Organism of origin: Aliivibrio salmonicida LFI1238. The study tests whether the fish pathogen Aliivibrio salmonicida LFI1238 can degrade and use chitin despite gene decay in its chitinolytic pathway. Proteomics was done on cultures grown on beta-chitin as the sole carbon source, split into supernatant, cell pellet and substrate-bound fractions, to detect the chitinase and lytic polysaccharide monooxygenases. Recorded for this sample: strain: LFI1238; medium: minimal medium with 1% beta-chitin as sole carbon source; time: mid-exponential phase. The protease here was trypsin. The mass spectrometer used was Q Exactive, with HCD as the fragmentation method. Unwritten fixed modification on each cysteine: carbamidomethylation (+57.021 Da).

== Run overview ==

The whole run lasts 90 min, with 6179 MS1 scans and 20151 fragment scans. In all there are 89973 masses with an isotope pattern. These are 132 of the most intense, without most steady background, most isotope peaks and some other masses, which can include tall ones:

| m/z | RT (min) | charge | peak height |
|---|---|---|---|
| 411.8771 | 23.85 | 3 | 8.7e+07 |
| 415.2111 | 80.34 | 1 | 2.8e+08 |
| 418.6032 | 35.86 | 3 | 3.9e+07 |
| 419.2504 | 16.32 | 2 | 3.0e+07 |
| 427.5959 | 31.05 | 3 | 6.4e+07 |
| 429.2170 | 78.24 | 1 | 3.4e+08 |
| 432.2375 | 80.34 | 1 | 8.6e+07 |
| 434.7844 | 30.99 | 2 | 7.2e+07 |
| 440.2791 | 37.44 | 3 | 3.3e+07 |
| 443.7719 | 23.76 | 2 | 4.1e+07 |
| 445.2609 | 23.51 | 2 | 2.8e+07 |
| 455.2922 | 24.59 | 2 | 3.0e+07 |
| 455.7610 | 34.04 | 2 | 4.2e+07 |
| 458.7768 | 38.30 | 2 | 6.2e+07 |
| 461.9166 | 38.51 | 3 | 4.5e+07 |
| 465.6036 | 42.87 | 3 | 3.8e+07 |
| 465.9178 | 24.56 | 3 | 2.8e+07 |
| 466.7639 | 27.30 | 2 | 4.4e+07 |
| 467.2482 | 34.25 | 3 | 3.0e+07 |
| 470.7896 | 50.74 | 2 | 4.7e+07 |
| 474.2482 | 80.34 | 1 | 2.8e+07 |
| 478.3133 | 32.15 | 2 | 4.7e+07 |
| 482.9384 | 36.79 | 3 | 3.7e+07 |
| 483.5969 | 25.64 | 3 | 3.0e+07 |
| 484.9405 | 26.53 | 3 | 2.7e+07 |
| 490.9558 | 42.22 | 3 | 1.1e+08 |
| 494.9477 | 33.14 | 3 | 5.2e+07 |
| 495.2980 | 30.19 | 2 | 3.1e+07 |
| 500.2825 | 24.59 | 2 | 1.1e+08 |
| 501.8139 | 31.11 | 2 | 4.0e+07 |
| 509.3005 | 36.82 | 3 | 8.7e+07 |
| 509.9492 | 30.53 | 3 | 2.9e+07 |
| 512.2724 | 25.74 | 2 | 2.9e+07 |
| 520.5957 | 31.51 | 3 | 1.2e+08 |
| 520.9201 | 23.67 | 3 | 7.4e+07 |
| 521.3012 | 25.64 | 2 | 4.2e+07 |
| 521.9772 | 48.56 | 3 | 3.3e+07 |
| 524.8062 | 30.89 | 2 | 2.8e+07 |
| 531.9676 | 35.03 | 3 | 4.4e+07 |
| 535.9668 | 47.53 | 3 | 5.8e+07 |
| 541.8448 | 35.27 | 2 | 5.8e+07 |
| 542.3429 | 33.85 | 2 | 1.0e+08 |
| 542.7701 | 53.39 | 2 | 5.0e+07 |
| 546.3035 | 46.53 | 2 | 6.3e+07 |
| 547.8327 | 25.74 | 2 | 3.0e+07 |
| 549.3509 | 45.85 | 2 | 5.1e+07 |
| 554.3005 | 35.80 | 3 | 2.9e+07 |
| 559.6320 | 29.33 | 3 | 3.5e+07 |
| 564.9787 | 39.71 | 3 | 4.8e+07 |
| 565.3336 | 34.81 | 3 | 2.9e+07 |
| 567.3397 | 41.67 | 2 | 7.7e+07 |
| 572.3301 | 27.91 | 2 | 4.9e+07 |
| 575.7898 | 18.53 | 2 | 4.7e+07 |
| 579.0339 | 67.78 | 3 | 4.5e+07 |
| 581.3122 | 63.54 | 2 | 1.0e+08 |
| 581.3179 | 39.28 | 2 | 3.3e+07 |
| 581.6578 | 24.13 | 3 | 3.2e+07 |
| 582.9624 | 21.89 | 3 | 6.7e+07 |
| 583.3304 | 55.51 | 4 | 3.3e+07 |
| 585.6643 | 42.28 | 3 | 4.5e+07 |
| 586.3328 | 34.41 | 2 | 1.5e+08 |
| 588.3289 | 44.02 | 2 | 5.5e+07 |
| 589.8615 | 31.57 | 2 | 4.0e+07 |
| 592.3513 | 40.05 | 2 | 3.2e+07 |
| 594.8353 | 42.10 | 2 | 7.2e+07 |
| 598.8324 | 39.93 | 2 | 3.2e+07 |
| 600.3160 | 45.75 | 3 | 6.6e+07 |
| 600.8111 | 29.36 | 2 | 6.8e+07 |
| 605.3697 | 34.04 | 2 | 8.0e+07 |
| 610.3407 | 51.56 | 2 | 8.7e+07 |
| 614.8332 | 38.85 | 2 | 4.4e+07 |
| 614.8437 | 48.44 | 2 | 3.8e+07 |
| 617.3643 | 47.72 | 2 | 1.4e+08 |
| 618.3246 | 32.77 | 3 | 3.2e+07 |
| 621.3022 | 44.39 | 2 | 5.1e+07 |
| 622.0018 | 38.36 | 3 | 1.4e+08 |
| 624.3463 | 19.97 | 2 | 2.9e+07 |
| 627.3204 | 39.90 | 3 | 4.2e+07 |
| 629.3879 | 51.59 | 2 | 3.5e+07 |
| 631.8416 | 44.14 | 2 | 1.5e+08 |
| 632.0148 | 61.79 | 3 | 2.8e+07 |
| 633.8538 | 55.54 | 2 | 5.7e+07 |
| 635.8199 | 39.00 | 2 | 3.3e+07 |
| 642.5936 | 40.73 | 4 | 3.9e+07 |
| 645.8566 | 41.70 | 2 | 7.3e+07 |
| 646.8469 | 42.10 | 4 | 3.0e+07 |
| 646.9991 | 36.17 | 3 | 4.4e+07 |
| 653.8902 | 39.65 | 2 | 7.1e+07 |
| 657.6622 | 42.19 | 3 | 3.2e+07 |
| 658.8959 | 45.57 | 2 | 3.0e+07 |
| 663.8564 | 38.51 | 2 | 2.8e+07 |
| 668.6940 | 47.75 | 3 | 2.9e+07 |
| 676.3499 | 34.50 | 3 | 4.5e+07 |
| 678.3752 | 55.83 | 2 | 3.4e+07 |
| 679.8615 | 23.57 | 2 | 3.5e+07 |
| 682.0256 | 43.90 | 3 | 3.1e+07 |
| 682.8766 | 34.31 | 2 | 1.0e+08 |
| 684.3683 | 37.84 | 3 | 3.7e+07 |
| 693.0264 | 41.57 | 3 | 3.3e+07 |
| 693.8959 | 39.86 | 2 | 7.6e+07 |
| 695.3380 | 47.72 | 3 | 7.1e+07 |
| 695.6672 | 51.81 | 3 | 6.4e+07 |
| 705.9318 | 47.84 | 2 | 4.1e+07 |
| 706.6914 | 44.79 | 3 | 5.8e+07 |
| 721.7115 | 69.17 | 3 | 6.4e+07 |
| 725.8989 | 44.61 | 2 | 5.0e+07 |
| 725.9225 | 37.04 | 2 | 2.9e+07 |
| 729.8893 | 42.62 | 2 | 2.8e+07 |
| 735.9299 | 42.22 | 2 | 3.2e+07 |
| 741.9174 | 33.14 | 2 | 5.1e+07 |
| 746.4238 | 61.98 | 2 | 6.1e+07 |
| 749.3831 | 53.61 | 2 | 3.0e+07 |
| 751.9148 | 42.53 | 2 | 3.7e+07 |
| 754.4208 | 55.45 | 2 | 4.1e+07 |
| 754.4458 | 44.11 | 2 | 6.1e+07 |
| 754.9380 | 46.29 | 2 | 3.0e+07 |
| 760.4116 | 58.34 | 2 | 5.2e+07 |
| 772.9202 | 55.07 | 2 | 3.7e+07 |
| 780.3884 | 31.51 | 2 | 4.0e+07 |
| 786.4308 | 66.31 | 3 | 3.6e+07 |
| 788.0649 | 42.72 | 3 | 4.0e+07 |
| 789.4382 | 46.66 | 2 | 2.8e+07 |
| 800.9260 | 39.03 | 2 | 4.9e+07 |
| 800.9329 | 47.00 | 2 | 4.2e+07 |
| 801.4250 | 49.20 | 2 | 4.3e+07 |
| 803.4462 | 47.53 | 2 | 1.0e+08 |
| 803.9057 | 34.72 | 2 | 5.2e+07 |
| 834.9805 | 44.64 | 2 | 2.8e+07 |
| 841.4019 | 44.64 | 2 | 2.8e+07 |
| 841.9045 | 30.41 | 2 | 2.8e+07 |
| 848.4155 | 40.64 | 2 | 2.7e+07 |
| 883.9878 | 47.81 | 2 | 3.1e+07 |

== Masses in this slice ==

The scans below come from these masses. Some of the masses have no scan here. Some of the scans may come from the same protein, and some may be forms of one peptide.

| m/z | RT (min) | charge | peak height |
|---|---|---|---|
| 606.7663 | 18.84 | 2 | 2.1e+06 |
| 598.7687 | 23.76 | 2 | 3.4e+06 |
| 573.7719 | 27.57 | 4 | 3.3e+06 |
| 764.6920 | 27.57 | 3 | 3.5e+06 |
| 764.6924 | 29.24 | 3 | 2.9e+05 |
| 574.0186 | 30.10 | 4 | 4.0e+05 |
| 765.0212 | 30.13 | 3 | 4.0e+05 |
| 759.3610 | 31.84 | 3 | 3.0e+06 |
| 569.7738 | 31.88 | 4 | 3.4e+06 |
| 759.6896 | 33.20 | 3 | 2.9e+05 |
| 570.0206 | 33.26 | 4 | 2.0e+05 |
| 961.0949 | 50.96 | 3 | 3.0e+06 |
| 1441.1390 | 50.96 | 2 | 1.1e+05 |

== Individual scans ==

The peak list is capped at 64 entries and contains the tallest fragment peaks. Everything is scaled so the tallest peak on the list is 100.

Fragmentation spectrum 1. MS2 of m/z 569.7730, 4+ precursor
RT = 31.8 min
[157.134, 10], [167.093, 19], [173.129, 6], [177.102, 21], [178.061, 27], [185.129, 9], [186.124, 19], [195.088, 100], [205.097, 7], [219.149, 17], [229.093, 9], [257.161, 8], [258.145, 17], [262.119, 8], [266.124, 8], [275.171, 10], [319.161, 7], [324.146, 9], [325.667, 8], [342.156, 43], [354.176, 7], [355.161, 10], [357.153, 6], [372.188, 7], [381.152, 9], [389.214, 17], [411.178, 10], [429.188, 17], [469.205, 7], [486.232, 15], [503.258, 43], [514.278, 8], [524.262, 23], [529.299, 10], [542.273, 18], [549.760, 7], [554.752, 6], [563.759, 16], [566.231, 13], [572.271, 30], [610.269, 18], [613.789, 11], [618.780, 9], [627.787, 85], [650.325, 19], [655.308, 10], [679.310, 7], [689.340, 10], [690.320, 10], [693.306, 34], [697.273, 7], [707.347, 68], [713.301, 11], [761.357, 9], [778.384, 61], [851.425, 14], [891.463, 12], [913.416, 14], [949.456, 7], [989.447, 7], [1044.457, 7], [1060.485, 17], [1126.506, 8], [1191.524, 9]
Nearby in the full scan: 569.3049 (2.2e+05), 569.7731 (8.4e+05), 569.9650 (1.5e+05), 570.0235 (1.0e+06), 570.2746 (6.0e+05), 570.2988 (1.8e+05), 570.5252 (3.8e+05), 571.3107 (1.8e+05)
Best match: GHFSLFGQDHQMIAGFNNQK (almost certain)
Explained peaks: y2 = 275.171, y3 = 389.214, y4 = 503.258, y5 = 650.325, y5^2+ = 325.667, y6 = 707.347, y6^2+ = 354.176, y7 = 778.384, y8 = 891.463, b2 = 195.088, b3 = 342.156, b4 = 429.188, b5 = 542.273, b6 = 689.340, b9 = 989.447, b10 = 1126.506, b10^2+ = 563.759, b11^2+ = 627.787, b12^2+ = 693.306, y2-H2O = 257.161, y2-NH3 = 258.145, y3-NH3 = 372.188, y4-NH3 = 486.232, y6-NH3 = 690.320, y7-NH3 = 761.357, b3-H2O = 324.146, b4-H2O = 411.178, b5-H2O = 524.262, b10-H2O^2+ = 554.752, b11-H2O^2+ = 618.780, a2 = 167.093, a5 = 514.278, internal IA-CO = 157.134, internal FG-CO = 177.102, internal IA = 185.129, internal FG = 205.097, internal NN = 229.093, internal FN = 262.119, internal HQ = 266.124, internal NNQ = 357.153, internal QDH = 381.152

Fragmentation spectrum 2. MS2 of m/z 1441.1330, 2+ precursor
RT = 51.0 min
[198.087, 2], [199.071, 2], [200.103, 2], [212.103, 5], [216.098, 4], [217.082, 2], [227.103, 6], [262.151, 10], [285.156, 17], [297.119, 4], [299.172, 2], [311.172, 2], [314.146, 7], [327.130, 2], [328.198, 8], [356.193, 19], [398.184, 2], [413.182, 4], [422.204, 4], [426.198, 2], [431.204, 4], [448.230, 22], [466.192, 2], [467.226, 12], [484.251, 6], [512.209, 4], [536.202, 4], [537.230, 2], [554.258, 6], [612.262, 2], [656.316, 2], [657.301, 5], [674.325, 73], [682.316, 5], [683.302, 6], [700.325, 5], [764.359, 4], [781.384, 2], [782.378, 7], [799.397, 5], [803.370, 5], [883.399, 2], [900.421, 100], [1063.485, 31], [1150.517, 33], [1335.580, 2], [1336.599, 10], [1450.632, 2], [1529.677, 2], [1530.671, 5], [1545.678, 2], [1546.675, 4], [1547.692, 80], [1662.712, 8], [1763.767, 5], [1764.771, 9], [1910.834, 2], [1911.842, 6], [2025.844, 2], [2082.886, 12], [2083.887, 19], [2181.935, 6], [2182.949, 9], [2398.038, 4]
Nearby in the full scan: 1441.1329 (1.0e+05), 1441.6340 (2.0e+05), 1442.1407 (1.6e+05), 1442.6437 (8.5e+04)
Best match: GLNAQSEVGDFTDPNWSYPEPEWSR (highly likely)
Explained peaks: y2 = 262.151, y3 = 448.230, y5 = 674.325, y6 = 803.370, y7 = 900.421, y8 = 1063.485, y9 = 1150.517, y10 = 1336.599, y11 = 1450.632, y12 = 1547.692, y13 = 1662.712, y14 = 1763.767, y15 = 1910.834, y16 = 2025.844, y17 = 2082.886, y18 = 2181.935, y20 = 2398.038, b3 = 285.156, b4 = 356.193, b5 = 484.251, b7 = 700.325, b8 = 799.397, b15 = 1545.678, y3-NH3 = 431.204, y5-H2O = 656.316, y5-NH3 = 657.301, y7-NH3 = 883.399, y12-H2O = 1529.677, y12-NH3 = 1530.671, b5-NH3 = 467.226, b6-NH3 = 554.258, b7-H2O = 682.316, b7-NH3 = 683.302, b8-H2O = 781.384, a4 = 328.198, internal QS-H2O = 198.087, internal SE-H2O = 199.071, internal AQ = 200.103, internal PN = 212.103, internal QS = 216.098, internal SE = 217.082, internal PE = 227.103, internal LNA = 299.172, internal NAQ = 314.146, internal DPN = 327.130, internal PNW = 398.184, internal PEW = 413.182, y14 iso1 = 1764.771, y17 iso1 = 2083.887, y18 iso1 = 2182.949

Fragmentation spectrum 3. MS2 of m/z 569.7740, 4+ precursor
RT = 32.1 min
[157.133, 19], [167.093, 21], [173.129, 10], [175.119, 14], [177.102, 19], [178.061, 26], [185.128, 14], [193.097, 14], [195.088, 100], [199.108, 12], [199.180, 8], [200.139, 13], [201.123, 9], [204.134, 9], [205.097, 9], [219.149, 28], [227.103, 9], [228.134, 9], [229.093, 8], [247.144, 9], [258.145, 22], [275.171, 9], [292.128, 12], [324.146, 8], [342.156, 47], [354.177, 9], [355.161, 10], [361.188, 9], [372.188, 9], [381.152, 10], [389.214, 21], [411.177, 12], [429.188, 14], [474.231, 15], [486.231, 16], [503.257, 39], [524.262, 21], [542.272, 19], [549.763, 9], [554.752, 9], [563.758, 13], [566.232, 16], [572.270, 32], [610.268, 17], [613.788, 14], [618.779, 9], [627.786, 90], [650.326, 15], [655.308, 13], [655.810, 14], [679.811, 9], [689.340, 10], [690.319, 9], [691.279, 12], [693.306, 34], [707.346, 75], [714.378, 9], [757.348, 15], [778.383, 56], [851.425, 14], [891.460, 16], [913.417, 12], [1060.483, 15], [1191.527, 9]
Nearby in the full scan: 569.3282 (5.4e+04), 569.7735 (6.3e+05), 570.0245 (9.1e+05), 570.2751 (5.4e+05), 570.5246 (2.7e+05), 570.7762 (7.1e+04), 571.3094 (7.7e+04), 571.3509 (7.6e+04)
The same precursor as scan 1 and at about the same time. The peaks in common include scan 1's y2, y3, y4, y5, y6, y6^2+, y7 and y8.
Best match: GHFSLFGQDHQMIAGFNNQK (almost certain)
Explained peaks: y2 = 275.171, y3 = 389.214, y4 = 503.257, y5 = 650.326, y6 = 707.346, y6^2+ = 354.177, y7 = 778.383, y8 = 891.460, b2 = 195.088, b3 = 342.156, b4 = 429.188, b5 = 542.272, b6 = 689.340, b10^2+ = 563.758, b11^2+ = 627.786, b12^2+ = 693.306, y2-NH3 = 258.145, y3-NH3 = 372.188, y4-NH3 = 486.231, y6-NH3 = 690.319, y13-NH3^2+ = 757.348, b3-H2O = 324.146, b4-H2O = 411.177, b5-H2O = 524.262, b10-H2O^2+ = 554.752, b11-H2O^2+ = 618.779, a2 = 167.093, internal IA-CO = 157.133, internal SL-CO = 173.129, internal FG-CO = 177.102, internal IA = 185.128, internal SL = 201.123, internal FG = 205.097, internal NN = 229.093, internal QDH = 381.152

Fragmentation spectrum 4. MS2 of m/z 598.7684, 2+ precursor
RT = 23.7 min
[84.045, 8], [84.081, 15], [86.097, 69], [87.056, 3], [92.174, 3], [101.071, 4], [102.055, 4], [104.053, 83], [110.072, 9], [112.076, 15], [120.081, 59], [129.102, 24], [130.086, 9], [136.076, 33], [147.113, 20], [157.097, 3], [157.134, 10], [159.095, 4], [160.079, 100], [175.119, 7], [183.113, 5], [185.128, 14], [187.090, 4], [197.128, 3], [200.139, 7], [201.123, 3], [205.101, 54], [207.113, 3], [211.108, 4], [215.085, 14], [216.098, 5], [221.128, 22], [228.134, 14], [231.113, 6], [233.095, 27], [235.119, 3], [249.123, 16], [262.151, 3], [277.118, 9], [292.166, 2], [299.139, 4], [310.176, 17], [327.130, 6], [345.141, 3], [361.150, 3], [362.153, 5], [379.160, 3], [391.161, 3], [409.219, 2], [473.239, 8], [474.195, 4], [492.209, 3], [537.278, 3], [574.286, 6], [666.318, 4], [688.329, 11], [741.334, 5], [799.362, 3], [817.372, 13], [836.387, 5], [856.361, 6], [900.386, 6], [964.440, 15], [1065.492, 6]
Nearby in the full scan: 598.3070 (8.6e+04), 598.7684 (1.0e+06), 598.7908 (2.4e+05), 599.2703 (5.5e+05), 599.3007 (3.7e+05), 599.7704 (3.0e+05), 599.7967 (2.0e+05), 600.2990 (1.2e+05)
Best match: MTFENTYYK (almost certain)
Explained peaks: y1 = 147.113, y2 = 310.176, y3 = 473.239, y4 = 574.286, y5 = 688.329, y6 = 817.372, y7 = 964.440, y8 = 1065.492, b2 = 233.095, y1-H2O = 129.102, y1-NH3 = 130.086, y2-H2O = 292.166, y6-H2O = 799.362, b2-H2O = 215.085, b3-H2O = 362.153, a2 = 205.101, internal NT = 216.098, internal TF-CO = 221.128, internal TF-H2O = 231.113, internal TF = 249.123, internal FE = 277.118, internal ENT-H2O = 327.130, internal ENT = 345.141, internal NTY-H2O = 361.150, internal NTY = 379.160, internal FEN = 391.161, internal TFEN = 492.209, imm E-H2O = 84.045, imm K-NH3 = 84.081, imm N = 87.056, imm E = 102.055, imm M = 104.053, imm F = 120.081, imm Y = 136.076

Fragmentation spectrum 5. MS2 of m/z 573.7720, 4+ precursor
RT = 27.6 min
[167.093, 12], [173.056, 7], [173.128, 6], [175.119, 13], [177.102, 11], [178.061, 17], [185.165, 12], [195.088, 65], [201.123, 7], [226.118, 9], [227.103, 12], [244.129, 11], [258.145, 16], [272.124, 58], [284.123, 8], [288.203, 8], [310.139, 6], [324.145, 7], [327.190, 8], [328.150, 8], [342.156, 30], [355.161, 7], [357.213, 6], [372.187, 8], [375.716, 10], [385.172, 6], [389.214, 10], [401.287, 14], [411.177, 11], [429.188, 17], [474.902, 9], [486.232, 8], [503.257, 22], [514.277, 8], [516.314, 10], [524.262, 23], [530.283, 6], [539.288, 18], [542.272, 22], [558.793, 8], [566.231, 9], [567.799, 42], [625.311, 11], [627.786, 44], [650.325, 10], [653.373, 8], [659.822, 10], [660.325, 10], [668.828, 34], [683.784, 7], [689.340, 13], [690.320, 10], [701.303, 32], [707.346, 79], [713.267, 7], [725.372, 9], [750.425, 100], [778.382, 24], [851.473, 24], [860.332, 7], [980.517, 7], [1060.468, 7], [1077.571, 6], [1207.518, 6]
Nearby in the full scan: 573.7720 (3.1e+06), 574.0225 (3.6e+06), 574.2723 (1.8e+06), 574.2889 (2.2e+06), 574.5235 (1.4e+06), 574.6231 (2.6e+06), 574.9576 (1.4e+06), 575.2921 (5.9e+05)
Relative to scan 3, the neutral mass is about 15.99 Da heavier. The peaks in common include that scan's b5, b6, b11^2+, y3, y4, y5, y6 and y7. Moved by the same mass, divided by the ion's charge: that scan's b12^2+ to 701.303.
Best match: GHFSLFGQDHQM[+15.9949]IAGFNNQK (almost certain)
Explained peaks: y3 = 389.214, y4 = 503.257, y5 = 650.325, y6 = 707.346, y7 = 778.382, b2 = 195.088, b3 = 342.156, b4 = 429.188, b5 = 542.272, b6 = 689.340, b11^2+ = 627.786, b12^2+ = 701.303, y2-NH3 = 258.145, y3-NH3 = 372.187, y4-NH3 = 486.232, y6-NH3 = 690.320, b3-H2O = 324.145, b4-H2O = 411.177, b5-H2O = 524.262, a2 = 167.093, a5 = 514.277, internal SL-CO = 173.128, internal SL = 201.123

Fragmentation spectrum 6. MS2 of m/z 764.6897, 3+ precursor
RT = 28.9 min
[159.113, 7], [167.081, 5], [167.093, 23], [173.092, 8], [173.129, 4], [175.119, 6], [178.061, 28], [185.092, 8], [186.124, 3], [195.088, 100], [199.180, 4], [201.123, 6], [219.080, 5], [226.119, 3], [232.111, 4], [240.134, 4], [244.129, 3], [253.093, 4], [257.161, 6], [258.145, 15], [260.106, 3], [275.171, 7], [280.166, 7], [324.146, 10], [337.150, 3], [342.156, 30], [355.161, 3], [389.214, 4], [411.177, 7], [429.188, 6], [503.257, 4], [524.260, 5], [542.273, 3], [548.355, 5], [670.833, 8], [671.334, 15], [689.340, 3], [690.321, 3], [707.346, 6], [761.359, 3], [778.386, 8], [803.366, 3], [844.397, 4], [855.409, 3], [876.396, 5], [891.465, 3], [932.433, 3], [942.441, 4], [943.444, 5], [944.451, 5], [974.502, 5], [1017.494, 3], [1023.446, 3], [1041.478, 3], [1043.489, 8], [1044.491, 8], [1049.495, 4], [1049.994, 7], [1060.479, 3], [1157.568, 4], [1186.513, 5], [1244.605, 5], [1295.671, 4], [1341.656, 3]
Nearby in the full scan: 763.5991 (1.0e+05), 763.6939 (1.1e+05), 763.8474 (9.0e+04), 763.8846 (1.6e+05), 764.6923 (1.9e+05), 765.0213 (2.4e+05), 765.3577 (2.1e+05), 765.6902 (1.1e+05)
The same neutral mass as scan 5, at another charge. Shared peaks include scan 5's b3, b4, b5, b6, y3, y4, y6 and y7.
Best match: GHFSLFGQDHQM[+15.9949]IAGFNNQK (almost certain)
Explained peaks: y2 = 275.171, y3 = 389.214, y4 = 503.257, y6 = 707.346, y7 = 778.386, y8 = 891.465, y18^2+ = 1049.495, b2 = 195.088, b3 = 342.156, b4 = 429.188, b5 = 542.273, b6 = 689.340, y2-H2O = 257.161, y2-NH3 = 258.145, y6-NH3 = 690.321, y7-NH3 = 761.359, y9-CH4SO = 974.502, y18-CH4SO^2+ = 1017.494, b3-H2O = 324.146, b4-H2O = 411.177, b5-H2O = 524.260, b6-H2O = 671.334, a2 = 167.093, internal SL-CO = 173.129, internal SL = 201.123, internal DH = 253.093, y18^2+ iso1 = 1049.994

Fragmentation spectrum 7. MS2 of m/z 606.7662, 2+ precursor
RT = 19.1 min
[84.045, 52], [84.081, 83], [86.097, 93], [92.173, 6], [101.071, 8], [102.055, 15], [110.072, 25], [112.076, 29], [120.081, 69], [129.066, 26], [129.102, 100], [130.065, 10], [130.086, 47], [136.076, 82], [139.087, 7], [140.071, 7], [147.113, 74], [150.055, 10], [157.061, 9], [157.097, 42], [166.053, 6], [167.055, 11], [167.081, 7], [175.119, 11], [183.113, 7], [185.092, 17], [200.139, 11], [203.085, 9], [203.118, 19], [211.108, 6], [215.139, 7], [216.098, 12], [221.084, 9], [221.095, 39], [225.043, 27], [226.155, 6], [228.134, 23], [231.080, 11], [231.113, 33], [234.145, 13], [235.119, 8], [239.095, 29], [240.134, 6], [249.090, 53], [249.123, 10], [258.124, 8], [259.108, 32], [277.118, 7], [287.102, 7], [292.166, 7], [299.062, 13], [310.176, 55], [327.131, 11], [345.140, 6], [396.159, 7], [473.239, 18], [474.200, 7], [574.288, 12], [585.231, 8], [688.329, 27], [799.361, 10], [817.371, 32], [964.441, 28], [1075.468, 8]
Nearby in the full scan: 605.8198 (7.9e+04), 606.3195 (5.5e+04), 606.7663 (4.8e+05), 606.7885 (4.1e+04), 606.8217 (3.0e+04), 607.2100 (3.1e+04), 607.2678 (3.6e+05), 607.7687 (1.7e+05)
Compared with scan 4, the neutral mass is about 16.00 Da heavier. Recurring here: scan 4's y1, y2, y3, y4, y5, y6 and y7. Moved by the same mass: that scan's b2 to 249.090.
Best match: M[+15.9949]TFENTYYK (almost certain)
Explained peaks: y1 = 147.113, y2 = 310.176, y3 = 473.239, y4 = 574.288, y5 = 688.329, y6 = 817.371, y7 = 964.441, b2 = 249.090, b3 = 396.159, y1-H2O = 129.102, y1-NH3 = 130.086, y2-H2O = 292.166, y6-H2O = 799.361, b2-CH4SO = 185.092, b2-H2O = 231.080, a2 = 221.095, internal ENT-H2O = 327.131, internal ENT = 345.140, imm E-H2O = 84.045, imm K-NH3 = 84.081, imm E = 102.055, imm F = 120.081, imm Y = 136.076

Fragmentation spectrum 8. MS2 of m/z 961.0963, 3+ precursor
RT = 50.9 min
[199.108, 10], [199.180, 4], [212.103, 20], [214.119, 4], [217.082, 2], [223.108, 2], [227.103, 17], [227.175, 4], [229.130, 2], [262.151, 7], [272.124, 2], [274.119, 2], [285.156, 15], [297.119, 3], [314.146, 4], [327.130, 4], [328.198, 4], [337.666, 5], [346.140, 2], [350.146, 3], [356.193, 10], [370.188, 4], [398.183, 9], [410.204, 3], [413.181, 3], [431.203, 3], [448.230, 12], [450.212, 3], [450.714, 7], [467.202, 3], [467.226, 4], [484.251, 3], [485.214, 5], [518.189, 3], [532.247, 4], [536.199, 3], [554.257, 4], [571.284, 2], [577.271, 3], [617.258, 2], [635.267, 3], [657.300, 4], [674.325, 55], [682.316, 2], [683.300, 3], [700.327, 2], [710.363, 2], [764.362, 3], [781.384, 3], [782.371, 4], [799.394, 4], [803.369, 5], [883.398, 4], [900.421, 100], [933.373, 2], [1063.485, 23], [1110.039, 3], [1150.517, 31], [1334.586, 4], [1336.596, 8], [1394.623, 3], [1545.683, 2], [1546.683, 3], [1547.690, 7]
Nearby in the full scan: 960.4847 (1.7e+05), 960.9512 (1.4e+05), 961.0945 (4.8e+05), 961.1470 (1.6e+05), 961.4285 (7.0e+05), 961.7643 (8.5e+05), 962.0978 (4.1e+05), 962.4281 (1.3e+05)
Same neutral mass as scan 2, in a different charge state and at about the same time. The peaks in common include that scan's y3, y5, y6, y7, y8, y9, y10 and y12.
Best match: GLNAQSEVGDFTDPNWSYPEPEWSR (almost certain)
Explained peaks: y2 = 262.151, y3 = 448.230, y4 = 577.271, y5 = 674.325, y5^2+ = 337.666, y6 = 803.369, y7 = 900.421, y7^2+ = 450.714, y8 = 1063.485, y8^2+ = 532.247, y9 = 1150.517, y10 = 1336.596, y12 = 1547.690, b3 = 285.156, b4 = 356.193, b5 = 484.251, b6 = 571.284, b7 = 700.327, b8 = 799.394, b13 = 1334.586, b15 = 1545.683, y3-NH3 = 431.203, y5-NH3 = 657.300, y7-NH3 = 883.398, b5-NH3 = 467.226, b6-NH3 = 554.257, b7-H2O = 682.316, b7-NH3 = 683.300, b8-H2O = 781.384, b8-NH3 = 782.371, a4 = 328.198, internal PE-CO = 199.108, internal PN = 212.103, internal SE = 217.082, internal PE = 227.103, internal VGD = 272.124, internal WS = 274.119, internal NAQ = 314.146, internal DPN = 327.130, internal PNW = 398.183, internal PEW = 413.181, internal PNWS = 485.214, b15 iso1 = 1546.683

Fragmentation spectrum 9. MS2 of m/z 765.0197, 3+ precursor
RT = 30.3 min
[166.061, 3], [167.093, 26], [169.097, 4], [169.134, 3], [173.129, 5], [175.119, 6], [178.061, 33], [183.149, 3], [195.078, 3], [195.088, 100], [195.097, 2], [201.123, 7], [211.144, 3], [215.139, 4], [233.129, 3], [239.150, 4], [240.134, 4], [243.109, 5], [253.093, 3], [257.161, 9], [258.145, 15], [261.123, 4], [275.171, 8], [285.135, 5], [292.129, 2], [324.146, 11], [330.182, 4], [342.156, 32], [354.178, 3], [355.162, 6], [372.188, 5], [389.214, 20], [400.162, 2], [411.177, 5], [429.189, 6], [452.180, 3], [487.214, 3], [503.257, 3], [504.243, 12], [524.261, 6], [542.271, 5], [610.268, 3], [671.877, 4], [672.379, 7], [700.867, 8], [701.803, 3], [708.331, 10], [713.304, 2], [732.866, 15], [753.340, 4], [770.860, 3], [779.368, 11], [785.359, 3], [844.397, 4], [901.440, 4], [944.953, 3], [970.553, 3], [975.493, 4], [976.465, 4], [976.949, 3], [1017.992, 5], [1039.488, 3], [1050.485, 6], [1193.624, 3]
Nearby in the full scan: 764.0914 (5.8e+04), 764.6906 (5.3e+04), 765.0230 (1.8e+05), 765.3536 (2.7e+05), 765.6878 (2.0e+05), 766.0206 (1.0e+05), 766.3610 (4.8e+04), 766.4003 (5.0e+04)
Against scan 5, this peptide measures about 0.98 Da heavier. Recurring here: scan 5's b2, b3, b4, b5 and y3. Moved by the same mass: scan 5's y4 to 504.243, y6 to 708.331, y7 to 779.368.
Best match: GHFSLFGQDHQM[+15.9949]IAGFN[+0.9840]NQK (highly likely)
Explained peaks: y2 = 275.171, y3 = 389.214, y4 = 504.243, y6 = 708.331, y7 = 779.368, y9 = 1039.488, b2 = 195.088, b3 = 342.156, b4 = 429.189, b5 = 542.271, y2-H2O = 257.161, y2-NH3 = 258.145, y3-NH3 = 372.188, y4-NH3 = 487.214, y9-CH4SO = 975.493, y12-NH3^2+ = 701.803, b3-H2O = 324.146, b4-H2O = 411.177, b5-H2O = 524.261, a2 = 167.093, internal SL-CO = 173.129, internal SL = 201.123, internal NQ = 243.109, internal DH = 253.093, internal HF = 285.135

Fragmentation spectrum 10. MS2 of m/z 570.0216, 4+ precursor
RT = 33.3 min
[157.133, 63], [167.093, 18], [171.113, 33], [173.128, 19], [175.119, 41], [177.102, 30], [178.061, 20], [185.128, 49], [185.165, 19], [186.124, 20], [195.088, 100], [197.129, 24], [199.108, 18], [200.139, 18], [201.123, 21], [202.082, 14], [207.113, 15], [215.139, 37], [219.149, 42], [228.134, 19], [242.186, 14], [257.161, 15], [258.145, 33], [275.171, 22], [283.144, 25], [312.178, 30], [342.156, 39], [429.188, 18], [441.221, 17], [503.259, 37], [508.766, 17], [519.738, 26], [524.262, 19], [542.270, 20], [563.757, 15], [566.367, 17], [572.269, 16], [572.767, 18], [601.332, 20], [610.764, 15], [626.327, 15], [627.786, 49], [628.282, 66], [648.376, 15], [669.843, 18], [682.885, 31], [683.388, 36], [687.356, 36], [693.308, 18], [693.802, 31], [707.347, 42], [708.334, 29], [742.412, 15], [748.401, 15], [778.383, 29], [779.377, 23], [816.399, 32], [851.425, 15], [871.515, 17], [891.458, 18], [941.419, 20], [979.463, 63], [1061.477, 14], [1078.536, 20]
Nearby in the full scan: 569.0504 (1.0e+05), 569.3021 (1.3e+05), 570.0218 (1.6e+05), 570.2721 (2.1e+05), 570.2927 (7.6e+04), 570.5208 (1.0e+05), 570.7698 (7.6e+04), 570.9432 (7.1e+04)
Best match: GHFSLFGQDHQMIAGFNNQK at M+1 (highly likely)
Explained peaks: y2 = 275.171, y4 = 503.259, y6 = 707.347, y7 = 778.383, b2 = 195.088, b3 = 342.156, b4 = 429.188, b5 = 542.270, b10^2+ = 563.757, b11^2+ = 627.786, b12^2+ = 693.308, y2-H2O = 257.161, y2-NH3 = 258.145, b5-H2O = 524.262, a2 = 167.093

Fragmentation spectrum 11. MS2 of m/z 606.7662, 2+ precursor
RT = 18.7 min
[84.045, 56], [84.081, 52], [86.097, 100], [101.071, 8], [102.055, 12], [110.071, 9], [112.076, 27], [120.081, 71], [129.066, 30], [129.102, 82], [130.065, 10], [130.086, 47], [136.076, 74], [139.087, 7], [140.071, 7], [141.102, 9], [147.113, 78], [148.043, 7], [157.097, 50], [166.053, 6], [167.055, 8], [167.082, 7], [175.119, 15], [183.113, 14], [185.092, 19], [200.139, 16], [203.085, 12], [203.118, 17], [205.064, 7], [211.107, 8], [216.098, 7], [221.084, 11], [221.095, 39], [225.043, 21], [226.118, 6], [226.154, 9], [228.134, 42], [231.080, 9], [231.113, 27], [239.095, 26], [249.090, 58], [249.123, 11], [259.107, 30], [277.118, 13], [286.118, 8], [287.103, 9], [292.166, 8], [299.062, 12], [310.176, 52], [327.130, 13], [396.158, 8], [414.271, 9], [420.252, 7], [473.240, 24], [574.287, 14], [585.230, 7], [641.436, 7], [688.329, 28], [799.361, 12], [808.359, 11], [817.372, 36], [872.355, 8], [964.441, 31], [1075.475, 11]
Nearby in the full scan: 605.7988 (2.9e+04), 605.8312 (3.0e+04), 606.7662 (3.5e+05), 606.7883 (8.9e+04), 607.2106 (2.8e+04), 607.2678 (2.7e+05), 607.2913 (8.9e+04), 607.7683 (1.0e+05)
Same precursor as scan 7 and at about the same time. The peaks in common include scan 7's b3, y1, y2, y3, y4, y5, y6 and y7.
Best match: M[+15.9949]TFENTYYK (almost certain)
Explained peaks: y1 = 147.113, y2 = 310.176, y3 = 473.240, y4 = 574.287, y5 = 688.329, y6 = 817.372, y7 = 964.441, b2 = 249.090, b3 = 396.158, y1-H2O = 129.102, y1-NH3 = 130.086, y2-H2O = 292.166, y6-H2O = 799.361, b2-CH4SO = 185.092, b2-H2O = 231.080, a2 = 221.095, imm E-H2O = 84.045, imm K-NH3 = 84.081, imm E = 102.055, imm F = 120.081, imm Y = 136.076

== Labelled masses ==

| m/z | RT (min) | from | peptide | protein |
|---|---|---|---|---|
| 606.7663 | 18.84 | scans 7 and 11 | M[+15.9949]TFENTYYK | TonB-dependent iron-siderophore receptor (B6EP95) |
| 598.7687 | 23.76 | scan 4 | MTFENTYYK | TonB-dependent iron-siderophore receptor (B6EP95) |
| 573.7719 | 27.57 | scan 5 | GHFSLFGQDHQM[+15.9949]IAGFNNQK | TonB-dependent iron-siderophore receptor (B6EP95) |
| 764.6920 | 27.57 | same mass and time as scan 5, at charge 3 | GHFSLFGQDHQM[+15.9949]IAGFNNQK | TonB-dependent iron-siderophore receptor (B6EP95) |
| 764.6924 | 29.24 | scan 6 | GHFSLFGQDHQM[+15.9949]IAGFNNQK | TonB-dependent iron-siderophore receptor (B6EP95) |
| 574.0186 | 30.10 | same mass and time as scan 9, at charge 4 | GHFSLFGQDHQM[+15.9949]IAGFN[+0.9840]NQK | TonB-dependent iron-siderophore receptor (B6EP95) |
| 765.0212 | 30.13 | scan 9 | GHFSLFGQDHQM[+15.9949]IAGFN[+0.9840]NQK | TonB-dependent iron-siderophore receptor (B6EP95) |
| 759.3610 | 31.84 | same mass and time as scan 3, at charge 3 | GHFSLFGQDHQMIAGFNNQK | TonB-dependent iron-siderophore receptor (B6EP95) |
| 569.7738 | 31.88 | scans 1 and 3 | GHFSLFGQDHQMIAGFNNQK | TonB-dependent iron-siderophore receptor (B6EP95) |
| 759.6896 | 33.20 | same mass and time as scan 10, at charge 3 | GHFSLFGQDHQMIAGFNNQK at M+1 | TonB-dependent iron-siderophore receptor (B6EP95) |
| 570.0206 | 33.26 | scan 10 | GHFSLFGQDHQMIAGFNNQK at M+1 | TonB-dependent iron-siderophore receptor (B6EP95) |
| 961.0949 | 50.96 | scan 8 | GLNAQSEVGDFTDPNWSYPEPEWSR | TonB-dependent iron-siderophore receptor (B6EP95) |
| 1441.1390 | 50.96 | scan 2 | GLNAQSEVGDFTDPNWSYPEPEWSR | TonB-dependent iron-siderophore receptor (B6EP95) |

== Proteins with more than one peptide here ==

- Scans 1, 2, 3, 4, 5, 6, 7, 8, 9, 10 and 11: 3 peptides of TonB-dependent iron-siderophore receptor (VSAL_I0137, B6EP95). These scans cover residues 370-423 of its 721 residues.